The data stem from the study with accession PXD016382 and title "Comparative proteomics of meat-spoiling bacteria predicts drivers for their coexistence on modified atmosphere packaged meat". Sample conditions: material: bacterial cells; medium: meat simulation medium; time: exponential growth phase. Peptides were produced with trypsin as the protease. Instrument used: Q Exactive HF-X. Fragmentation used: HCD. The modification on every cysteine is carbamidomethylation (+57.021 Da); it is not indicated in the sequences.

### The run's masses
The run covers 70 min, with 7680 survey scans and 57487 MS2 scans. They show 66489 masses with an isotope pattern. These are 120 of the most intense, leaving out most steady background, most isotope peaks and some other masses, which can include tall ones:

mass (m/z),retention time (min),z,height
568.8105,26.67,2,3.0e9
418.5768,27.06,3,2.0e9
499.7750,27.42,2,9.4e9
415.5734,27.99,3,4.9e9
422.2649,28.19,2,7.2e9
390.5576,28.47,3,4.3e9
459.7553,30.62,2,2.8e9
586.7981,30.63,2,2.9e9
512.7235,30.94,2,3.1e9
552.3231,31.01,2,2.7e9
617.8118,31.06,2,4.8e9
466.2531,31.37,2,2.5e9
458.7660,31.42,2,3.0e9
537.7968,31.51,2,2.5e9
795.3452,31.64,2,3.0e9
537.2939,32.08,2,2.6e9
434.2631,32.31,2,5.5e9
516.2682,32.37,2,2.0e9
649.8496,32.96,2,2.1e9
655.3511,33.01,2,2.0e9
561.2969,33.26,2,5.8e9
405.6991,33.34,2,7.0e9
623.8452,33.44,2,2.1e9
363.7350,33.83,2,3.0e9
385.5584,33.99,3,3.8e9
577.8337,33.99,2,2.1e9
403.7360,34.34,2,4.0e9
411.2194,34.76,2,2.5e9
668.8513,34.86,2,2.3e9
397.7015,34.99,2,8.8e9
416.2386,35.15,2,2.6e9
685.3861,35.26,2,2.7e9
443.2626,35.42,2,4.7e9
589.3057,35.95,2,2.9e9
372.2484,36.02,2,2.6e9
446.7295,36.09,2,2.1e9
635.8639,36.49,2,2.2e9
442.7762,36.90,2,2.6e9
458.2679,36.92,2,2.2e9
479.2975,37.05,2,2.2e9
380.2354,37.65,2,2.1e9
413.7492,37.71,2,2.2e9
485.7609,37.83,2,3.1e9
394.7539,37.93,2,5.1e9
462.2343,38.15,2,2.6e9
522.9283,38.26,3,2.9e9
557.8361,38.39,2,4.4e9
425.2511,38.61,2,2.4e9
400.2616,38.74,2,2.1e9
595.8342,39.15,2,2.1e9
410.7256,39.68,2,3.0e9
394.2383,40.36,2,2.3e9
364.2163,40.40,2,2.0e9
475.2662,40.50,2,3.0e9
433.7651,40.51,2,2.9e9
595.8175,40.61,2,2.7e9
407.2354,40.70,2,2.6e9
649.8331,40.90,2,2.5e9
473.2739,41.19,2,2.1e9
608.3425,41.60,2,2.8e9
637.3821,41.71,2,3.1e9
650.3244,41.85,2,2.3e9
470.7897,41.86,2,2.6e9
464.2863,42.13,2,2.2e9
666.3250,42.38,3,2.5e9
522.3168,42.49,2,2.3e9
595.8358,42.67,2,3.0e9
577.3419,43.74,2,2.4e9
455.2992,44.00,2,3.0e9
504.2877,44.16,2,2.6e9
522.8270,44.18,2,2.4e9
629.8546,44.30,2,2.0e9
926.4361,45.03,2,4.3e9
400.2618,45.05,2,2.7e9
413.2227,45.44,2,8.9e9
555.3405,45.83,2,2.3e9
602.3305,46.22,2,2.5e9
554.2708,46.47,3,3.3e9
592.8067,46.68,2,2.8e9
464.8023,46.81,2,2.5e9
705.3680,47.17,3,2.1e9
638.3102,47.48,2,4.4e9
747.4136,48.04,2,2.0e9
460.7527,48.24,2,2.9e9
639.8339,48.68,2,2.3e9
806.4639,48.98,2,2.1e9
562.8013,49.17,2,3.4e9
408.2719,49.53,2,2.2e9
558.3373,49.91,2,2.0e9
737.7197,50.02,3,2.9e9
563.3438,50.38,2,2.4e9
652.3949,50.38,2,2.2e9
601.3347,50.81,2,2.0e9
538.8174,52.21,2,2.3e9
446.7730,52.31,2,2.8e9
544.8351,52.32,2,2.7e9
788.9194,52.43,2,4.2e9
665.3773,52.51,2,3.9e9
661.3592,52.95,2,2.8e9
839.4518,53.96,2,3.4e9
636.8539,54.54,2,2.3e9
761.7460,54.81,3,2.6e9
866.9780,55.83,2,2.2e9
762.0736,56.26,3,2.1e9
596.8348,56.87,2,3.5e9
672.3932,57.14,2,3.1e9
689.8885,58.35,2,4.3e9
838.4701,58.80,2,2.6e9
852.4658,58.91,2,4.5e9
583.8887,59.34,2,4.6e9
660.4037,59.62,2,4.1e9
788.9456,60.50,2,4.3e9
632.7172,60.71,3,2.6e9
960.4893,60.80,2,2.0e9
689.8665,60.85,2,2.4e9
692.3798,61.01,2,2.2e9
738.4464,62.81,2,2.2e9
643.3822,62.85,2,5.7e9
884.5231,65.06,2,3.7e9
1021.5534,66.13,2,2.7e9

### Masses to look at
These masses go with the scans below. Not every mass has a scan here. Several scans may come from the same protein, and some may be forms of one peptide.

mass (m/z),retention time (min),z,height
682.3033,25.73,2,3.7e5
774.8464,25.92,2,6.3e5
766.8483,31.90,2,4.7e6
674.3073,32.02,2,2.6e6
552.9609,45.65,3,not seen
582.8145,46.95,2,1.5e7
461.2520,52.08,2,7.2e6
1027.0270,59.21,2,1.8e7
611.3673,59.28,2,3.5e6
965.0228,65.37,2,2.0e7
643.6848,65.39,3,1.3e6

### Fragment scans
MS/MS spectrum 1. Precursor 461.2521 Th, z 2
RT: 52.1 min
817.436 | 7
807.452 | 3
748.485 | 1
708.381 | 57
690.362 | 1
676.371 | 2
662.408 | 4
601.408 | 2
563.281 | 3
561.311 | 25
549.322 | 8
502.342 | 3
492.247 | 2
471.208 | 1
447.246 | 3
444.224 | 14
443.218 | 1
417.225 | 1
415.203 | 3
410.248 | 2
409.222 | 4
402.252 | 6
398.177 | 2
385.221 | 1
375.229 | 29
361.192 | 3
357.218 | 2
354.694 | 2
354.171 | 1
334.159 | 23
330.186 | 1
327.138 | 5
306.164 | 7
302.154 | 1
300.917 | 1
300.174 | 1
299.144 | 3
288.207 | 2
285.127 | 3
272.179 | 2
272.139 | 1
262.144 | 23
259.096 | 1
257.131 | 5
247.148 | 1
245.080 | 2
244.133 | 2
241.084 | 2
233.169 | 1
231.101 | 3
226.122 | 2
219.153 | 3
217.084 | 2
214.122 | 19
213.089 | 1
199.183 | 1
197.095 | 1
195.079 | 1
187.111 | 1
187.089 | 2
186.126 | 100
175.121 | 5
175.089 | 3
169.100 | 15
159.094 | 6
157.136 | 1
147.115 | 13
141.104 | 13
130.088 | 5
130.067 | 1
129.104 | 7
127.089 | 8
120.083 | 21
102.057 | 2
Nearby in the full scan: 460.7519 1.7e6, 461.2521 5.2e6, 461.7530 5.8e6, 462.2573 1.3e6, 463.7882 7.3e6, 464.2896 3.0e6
Peak labels:
* 186.126 = a2
* 708.381 = y5
* 375.229 = y3
* 561.311 = y4
* 262.144 = y2
* 334.159 = internal FW
* 120.083 = imm. F
* 214.122 = b2
* 147.115 = y1
* 306.164 = internal FW-28
* 129.104 = y1-18
* 159.094 = imm. W
* 130.088 = y1-17
* 361.192 = b3
* 219.153 = internal VF-28
* 807.452 = y6
* 415.203 = internal WLD
* 447.246 = internal FWL
* 272.179 = internal WL-28
* 354.694 = y5^2
* 244.133 = y2-18
* 357.218 = y3-18
* 300.174 = internal WL
* 197.095 = b2-17
* 247.148 = internal VF
Possible peptides:
#1 NVFWLDK (99%)

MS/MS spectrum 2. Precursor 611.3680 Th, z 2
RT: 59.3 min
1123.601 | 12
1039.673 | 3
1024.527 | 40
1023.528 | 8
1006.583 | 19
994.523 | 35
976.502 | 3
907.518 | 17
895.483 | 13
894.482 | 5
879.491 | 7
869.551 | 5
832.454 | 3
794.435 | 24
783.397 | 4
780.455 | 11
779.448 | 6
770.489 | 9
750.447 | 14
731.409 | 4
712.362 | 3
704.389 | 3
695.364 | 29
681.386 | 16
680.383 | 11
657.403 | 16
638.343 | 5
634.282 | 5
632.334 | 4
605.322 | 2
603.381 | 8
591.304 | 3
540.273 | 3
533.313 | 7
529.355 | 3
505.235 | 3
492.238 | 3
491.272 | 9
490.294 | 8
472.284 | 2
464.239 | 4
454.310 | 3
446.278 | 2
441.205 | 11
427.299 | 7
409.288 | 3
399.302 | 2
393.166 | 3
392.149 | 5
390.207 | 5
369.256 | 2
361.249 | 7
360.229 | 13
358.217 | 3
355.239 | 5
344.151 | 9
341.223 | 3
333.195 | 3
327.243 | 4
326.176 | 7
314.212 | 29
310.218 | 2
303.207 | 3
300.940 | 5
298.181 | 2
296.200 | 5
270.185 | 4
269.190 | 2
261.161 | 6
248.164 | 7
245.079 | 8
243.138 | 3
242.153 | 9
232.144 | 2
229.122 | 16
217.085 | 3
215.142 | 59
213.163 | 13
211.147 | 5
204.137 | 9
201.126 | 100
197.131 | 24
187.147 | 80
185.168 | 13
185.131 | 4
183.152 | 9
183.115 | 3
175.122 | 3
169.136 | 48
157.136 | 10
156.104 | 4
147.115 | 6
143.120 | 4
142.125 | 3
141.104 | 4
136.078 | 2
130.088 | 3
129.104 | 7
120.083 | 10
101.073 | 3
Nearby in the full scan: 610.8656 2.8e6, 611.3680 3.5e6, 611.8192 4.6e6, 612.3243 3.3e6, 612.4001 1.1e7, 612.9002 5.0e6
Peak labels: -
Possible peptides: unknown

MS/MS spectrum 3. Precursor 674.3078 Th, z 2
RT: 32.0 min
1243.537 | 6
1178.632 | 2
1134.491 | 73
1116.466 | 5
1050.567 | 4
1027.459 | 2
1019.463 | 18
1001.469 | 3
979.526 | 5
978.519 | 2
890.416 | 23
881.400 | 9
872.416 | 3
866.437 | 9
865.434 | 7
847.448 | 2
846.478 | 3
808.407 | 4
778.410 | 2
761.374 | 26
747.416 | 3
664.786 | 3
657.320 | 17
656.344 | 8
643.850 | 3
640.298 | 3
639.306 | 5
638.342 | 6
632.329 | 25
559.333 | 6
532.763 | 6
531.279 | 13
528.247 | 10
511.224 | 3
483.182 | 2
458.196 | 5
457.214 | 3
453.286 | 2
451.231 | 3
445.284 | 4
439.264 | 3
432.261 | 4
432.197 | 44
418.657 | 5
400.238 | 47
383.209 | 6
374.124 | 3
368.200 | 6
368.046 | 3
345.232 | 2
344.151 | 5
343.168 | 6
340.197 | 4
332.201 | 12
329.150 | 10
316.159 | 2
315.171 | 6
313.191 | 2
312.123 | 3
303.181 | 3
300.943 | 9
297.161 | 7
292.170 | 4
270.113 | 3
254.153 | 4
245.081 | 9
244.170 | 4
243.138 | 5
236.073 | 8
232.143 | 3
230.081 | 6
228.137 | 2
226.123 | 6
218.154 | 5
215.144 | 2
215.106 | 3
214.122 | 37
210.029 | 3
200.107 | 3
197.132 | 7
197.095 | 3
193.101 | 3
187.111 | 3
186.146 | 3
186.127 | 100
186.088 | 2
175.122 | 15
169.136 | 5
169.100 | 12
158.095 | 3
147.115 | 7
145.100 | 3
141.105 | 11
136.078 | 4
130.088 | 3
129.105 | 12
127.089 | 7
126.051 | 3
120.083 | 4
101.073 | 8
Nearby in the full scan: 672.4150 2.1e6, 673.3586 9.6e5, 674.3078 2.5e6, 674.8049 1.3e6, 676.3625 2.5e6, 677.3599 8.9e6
Peak labels:
* 186.127 = a2
* 1134.491 = y10
* 400.238 = y4
* 214.122 = b2
* 761.374 = y7
* 632.329 = y6
* 890.416 = y8
* 1019.463 = y9
* 175.122 = y1
* 531.279 = y5
* 329.150 = b3
* 245.081 = internal DE
* 383.209 = y4-17
* 226.123 = internal PGA
* 344.151 = internal VDE
* 458.196 = b4
* 158.095 = y1-17
* 187.111 = internal VD-28
* 303.181 = y3
* 374.124 = internal DEE
* 312.123 = b3-17
* 197.095 = b2-17
* 215.106 = internal VD
Possible peptides:
#1 NVDEEETMPGAR (99%)

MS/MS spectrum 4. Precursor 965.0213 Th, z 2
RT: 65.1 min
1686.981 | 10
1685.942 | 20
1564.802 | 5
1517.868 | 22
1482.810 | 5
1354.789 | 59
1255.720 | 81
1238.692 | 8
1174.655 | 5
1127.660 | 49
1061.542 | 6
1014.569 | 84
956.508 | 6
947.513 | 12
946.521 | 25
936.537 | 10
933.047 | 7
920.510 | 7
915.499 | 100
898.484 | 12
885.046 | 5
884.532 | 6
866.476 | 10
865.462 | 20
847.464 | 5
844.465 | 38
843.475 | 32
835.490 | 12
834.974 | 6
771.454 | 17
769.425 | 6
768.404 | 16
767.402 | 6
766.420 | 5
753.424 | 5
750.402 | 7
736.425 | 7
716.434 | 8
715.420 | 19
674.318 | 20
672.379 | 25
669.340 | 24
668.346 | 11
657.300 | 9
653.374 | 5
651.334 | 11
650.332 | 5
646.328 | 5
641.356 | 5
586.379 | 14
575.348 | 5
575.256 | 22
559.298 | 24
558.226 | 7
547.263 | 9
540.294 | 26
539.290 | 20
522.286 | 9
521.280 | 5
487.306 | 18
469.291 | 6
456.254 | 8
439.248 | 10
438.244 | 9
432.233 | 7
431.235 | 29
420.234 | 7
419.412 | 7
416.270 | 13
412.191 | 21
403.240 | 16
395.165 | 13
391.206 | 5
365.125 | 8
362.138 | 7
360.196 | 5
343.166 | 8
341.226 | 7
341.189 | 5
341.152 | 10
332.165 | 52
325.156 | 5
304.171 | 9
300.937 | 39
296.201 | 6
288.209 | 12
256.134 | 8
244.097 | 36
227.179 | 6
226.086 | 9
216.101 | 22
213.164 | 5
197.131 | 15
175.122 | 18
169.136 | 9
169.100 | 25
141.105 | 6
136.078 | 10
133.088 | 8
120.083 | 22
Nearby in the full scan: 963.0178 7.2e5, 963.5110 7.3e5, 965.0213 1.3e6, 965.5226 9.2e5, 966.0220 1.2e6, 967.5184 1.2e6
Peak labels:
* 915.499 = y8
* 1014.569 = y9
* 1255.720 = y11
* 1354.789 = y12
* 332.165 = internal PAY
* 1127.660 = y10
* 844.465 = y7
* 244.097 = b2
* 843.475 = y15^2
* 431.235 = internal PAYV
* 672.379 = internal PAYVQL
* 169.100 = internal PA
* 559.298 = internal PAYVQ
* 216.101 = a2
* 1517.868 = y13
* 575.256 = b5
* 412.191 = b4
* 1685.942 = y15
* 674.318 = b6
* 715.420 = y6
* 487.306 = y4
* 175.122 = y1
* 586.379 = y5
* 416.270 = y3
* 395.165 = b4-17
* 898.484 = y8-17
* 288.209 = y2
* 341.152 = b3
* 136.078 = imm. Y
* 226.086 = b2-18
* 657.300 = b6-17
* 547.263 = a5
* 1238.692 = y11-17
* 558.226 = b5-17
* 341.226 = internal VQL
* 834.974 = y15-17^2
* 141.105 = internal PA-28
* 956.508 = parent-17^2
* 391.206 = internal YVQ
* 646.328 = a6
* 213.164 = internal LV
Possible peptides:
#1 NEPAYVQLVAEEVAQLR (99%)

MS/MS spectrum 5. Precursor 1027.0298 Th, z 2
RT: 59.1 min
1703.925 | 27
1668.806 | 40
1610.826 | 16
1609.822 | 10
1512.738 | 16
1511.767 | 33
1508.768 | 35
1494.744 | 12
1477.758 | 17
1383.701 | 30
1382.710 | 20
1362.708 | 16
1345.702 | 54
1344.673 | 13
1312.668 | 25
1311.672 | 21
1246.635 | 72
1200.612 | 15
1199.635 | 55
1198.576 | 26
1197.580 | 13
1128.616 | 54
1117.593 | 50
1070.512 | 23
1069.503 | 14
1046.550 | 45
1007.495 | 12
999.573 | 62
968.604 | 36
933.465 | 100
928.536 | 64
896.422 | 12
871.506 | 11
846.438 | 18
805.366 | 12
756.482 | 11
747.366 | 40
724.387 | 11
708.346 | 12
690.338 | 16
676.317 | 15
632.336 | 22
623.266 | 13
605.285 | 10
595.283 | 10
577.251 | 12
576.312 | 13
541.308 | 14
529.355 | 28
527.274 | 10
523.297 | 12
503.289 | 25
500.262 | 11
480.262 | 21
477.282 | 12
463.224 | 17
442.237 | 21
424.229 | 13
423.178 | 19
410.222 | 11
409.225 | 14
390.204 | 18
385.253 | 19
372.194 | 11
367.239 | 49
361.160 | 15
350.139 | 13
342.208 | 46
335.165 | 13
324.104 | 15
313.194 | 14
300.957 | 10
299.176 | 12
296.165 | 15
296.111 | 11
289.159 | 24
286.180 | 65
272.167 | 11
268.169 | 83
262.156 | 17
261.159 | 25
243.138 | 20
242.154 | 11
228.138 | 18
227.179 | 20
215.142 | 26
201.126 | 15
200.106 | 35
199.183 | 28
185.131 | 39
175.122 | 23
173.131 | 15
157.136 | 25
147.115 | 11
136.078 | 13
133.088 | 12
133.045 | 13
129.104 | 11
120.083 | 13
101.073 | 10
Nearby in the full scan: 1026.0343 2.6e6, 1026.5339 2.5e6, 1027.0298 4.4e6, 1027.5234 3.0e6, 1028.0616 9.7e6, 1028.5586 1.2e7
Peak labels:
* 933.465 = y8
* 268.169 = b3-18
* 1246.635 = y11
* 286.180 = b3
* 1345.702 = y12
* 1117.593 = y10
* 367.239 = b4-18
* 1046.550 = y9
* 747.366 = y6
* 1668.806 = y14
* 185.131 = b2
* 1508.768 = y13
* 157.136 = a2
* 261.159 = y2
* 503.289 = y4
* 632.336 = y5
* 423.178 = internal VCY
* 385.253 = b4
* 390.204 = y3
* 846.438 = y7
* 463.224 = internal YVEA
* 690.338 = b6-18
* 361.160 = internal TVC
* 136.078 = imm. Y
* 133.045 = imm. C(cam)
* 708.346 = b6
* 1007.495 = b9
* 129.104 = y1-18
* 272.167 = internal AIS
* 372.194 = y3-18
* 147.115 = y1
* 527.274 = b5-18
Possible peptides:
#1 AITVCYVEAISVDELENK (99%)

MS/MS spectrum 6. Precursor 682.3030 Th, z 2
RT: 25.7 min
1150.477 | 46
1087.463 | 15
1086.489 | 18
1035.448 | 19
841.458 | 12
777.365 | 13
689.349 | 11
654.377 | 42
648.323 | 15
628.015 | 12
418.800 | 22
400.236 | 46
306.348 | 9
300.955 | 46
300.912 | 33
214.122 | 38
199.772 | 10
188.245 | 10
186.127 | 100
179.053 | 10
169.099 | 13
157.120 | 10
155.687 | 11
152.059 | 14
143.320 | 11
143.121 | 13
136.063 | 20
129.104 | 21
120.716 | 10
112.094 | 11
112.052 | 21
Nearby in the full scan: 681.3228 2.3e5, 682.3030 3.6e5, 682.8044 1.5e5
Compared with scan 3, this peptide measures about 15.99 Da heavier. Recurring here: scan 3's b2 and y4. Moved by the same mass: that scan's y6 to 648.323, y7 to 777.365, y9 to 1035.448, y10 to 1150.477.
Peak labels:
* 186.127 = a2
* 1150.477 = y10
* 400.236 = y4
* 214.122 = b2
* 1035.448 = y9
* 1086.489 = y10-64
* 648.323 = y6
* 777.365 = y7
Possible peptides:
#1 NVDEEETM[Oxidation]PGAR (90%)

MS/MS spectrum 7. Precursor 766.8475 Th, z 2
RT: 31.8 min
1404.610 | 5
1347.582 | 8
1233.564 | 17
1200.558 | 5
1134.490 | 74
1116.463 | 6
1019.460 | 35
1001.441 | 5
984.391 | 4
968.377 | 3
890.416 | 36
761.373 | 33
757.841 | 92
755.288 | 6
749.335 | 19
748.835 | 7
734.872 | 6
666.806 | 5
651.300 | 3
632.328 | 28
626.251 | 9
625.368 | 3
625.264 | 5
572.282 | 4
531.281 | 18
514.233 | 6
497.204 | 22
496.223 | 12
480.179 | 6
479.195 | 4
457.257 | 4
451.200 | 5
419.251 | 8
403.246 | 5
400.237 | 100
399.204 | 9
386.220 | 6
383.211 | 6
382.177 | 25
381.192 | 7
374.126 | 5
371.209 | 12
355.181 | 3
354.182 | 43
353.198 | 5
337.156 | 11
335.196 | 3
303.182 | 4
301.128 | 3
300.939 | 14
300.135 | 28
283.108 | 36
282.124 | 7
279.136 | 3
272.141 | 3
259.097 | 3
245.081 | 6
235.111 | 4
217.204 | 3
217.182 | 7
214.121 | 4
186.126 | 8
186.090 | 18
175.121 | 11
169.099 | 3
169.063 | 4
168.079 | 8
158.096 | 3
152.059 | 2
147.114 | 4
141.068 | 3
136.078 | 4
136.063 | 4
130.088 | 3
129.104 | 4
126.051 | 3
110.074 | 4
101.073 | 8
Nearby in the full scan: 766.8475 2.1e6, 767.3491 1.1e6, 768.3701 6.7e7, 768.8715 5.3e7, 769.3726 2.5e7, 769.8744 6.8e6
Relative to scan 3, the neutral mass is about 185.08 Da heavier. Shared peaks include that scan's y3, y4, y5, y6, y7, y8, y9 and y10. Shifted by that mass: scan 3's b2 to 399.204 (b4 here), b3 to 514.233 (b5 here).
Peak labels:
* 400.237 = y4
* 757.841 = parent-18^2
* 1134.490 = y10
* 890.416 = y8
* 283.108 = b3-17
* 1019.460 = y9
* 761.373 = y7
* 300.135 = b3
* 632.328 = y6
* 382.177 = b4-17
* 497.204 = b5-17
* 531.281 = y5
* 186.090 = b2
* 1233.564 = y11
* 371.209 = a4
* 496.223 = b5-18
* 175.121 = y1
* 626.251 = b6-17
* 399.204 = b4
* 168.079 = b2-18
* 186.126 = internal NV-28
* 101.073 = a1
* 282.124 = b3-18
* 381.192 = y7^2
* 514.233 = b5
* 383.211 = y4-17
* 245.081 = internal DE
* 755.288 = b7-17
* 374.126 = internal DEE
* 625.264 = b6-18
* 169.063 = b2-17
* 303.182 = y3
* 214.121 = internal NV
* 259.097 = internal EE
* 272.141 = a3
* 158.096 = a2
Possible peptides:
#1 QGNVDEEETMPGAR (99%)

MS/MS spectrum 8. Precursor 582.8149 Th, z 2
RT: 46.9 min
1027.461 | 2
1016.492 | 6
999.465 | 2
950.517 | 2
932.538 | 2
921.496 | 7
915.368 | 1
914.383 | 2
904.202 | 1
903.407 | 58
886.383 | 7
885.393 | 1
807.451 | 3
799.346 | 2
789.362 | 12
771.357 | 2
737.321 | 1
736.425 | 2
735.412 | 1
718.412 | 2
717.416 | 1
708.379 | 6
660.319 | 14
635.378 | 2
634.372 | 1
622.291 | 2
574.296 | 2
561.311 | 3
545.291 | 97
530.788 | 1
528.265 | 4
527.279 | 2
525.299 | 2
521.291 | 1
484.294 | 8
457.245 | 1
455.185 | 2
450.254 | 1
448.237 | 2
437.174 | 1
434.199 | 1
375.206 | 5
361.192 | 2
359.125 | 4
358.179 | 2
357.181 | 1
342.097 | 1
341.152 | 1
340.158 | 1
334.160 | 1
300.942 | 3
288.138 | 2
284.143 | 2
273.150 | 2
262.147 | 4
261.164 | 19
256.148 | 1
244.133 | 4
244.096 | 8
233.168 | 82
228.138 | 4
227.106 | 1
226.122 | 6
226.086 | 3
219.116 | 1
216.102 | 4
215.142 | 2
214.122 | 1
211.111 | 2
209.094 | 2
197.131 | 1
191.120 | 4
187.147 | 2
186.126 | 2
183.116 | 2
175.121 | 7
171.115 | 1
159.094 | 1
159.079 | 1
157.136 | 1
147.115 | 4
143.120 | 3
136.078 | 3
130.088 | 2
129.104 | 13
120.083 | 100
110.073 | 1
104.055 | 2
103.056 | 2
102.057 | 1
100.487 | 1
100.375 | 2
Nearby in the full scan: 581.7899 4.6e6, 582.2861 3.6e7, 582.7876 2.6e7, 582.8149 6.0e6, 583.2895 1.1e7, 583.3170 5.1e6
Against scan 1, the neutral mass is about 243.13 Da heavier. Shared peaks include that scan's y1, y4, y5 and y6. Moved by the same mass: that scan's b2 to 457.245 (b4 here).
Peak labels:
* 120.083 = imm. F
* 129.104 = y1-18
* 921.496 = y7
* 708.379 = y5
* 226.122 = b2-18
* 147.115 = y1
* 244.133 = b2
* 807.451 = y6
* 561.311 = y4
* 358.179 = b3
* 130.088 = y1-17
* 574.296 = parent-17^2
* 361.192 = internal NVF
* 525.299 = y8^2
* 227.106 = b2-17
* 159.094 = imm. W
* 457.245 = b4
* 341.152 = b3-17
Possible peptides:
#1 DKNVFWLDK (99%)
Further peaks fit a co-eluting peptide: FLNEDPWSR (2+), giving y1 175.121, b2 261.164, b3 375.206, y3 448.237, y4 545.291, y5 660.319, y6 789.362, y7 903.407, y8 1016.492

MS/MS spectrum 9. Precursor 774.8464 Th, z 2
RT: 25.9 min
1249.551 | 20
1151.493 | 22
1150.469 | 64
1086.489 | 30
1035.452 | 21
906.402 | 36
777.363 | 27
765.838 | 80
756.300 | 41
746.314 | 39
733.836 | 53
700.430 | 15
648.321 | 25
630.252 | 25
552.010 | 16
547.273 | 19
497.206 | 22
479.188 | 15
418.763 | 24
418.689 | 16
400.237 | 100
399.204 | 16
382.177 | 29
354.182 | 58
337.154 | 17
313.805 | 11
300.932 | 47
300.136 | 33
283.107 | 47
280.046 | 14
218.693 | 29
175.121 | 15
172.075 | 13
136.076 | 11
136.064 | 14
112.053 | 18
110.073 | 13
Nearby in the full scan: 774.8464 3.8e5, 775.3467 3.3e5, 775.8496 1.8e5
Against scan 7, this peptide measures about 16.00 Da heavier. The peaks in common include scan 7's b3, b4, y1 and y4. Shifted by that mass: that scan's y5 to 547.273, y6 to 648.321, y7 to 777.363, y8 to 906.402, y9 to 1035.452.
Peak labels:
* 400.237 = y4
* 765.838 = parent-18^2
* 1150.469 = y10
* 283.107 = b3-17
* 906.402 = y8
* 300.136 = b3
* 1086.489 = y10-64
* 382.177 = b4-17
* 777.363 = y7
* 648.321 = y6
* 497.206 = b5-17
* 1035.452 = y9
* 1249.551 = y11
* 547.273 = y5
* 399.204 = b4
* 175.121 = y1
* 172.075 = internal GN
Possible peptides:
#1 QGNVDEEETM[Oxidation]PGAR (99%)

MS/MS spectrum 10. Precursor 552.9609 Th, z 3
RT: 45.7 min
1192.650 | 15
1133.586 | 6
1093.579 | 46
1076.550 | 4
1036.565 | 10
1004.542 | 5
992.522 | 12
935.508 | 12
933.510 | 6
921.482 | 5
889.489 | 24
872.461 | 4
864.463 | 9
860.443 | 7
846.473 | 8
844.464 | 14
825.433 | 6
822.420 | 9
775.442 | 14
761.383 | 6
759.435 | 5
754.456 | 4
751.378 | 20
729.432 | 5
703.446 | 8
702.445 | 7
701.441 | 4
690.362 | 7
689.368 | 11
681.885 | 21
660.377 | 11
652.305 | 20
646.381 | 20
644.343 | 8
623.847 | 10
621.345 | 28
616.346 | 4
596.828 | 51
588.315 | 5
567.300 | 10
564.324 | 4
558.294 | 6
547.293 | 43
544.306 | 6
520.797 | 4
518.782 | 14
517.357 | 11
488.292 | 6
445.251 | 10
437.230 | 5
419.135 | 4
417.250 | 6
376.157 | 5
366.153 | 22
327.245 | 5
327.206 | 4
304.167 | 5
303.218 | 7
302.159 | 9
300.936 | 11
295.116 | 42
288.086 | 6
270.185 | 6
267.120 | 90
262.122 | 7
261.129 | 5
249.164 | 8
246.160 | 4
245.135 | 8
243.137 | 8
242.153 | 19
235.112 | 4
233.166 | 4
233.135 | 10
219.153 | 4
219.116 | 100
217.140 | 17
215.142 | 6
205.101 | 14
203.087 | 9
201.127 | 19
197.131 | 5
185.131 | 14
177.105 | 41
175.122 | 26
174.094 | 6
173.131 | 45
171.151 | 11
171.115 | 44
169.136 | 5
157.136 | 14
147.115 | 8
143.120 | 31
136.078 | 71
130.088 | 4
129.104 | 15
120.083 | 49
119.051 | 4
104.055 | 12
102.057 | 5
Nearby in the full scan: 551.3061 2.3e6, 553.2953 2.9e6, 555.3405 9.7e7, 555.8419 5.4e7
Peak labels:
* 267.120 = a2
* 136.078 = imm. Y
* 596.828 = y10^2
* 120.083 = imm. F
* 1093.579 = y9
* 547.293 = y9^2
* 295.116 = b2
* 175.122 = y1
* 889.489 = y7
* 366.153 = b3
* 681.885 = y12^2
* 1192.650 = y10
* 518.782 = y8^2
* 775.442 = y6
* 104.055 = imm. M
* 517.357 = y4
* 445.251 = y7^2
* 1036.565 = y8
* 302.159 = internal MAV
* 303.218 = y2
* 270.185 = internal AVV
* 102.057 = imm. E
* 588.315 = y10-17^2
* 327.206 = internal AVVG
* 872.461 = y7-17
* 1076.550 = y9-17
Possible peptides:
#1 YMAVVGFNEETIKR (99%)

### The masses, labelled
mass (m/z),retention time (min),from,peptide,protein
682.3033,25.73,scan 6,NVDEEETM[Oxidation]PGAR,dapB
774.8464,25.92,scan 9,QGNVDEEETM[Oxidation]PGAR,dapB
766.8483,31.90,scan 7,QGNVDEEETMPGAR,dapB
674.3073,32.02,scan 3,NVDEEETMPGAR,dapB
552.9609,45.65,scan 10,YMAVVGFNEETIKR,TatD family deoxyribonuclease (A0A1D2KFH0)
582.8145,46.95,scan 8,DKNVFWLDK,pncA
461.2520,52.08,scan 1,NVFWLDK,pncA
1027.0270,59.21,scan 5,AITVCYVEAISVDELENK,Uncharacterized protein (A0A2X0QQY7)
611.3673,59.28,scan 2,unknown,-
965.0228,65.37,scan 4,NEPAYVQLVAEEVAQLR,TatD family deoxyribonuclease (A0A1D2KFH0)
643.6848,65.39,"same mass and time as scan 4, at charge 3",NEPAYVQLVAEEVAQLR,TatD family deoxyribonuclease (A0A1D2KFH0)

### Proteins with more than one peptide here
- Scans 1 and 8: 2 peptides of Isochorismatase (pncA, A0A1D2KRL5). These scans cover residues 95-103 of its 182 residues.
- Scans 3, 6, 7 and 9: 2 peptides of 4-hydroxy-tetrahydrodipicolinate reductase (dapB, A0A291KI08). These scans cover residues 184-197 of its 267 residues.
- Scans 4 and 10: 2 peptides of TatD family deoxyribonuclease (CNY62_06120, A0A1D2KFH0). These scans cover residues 32-45 and 217-233 of its 258 residues.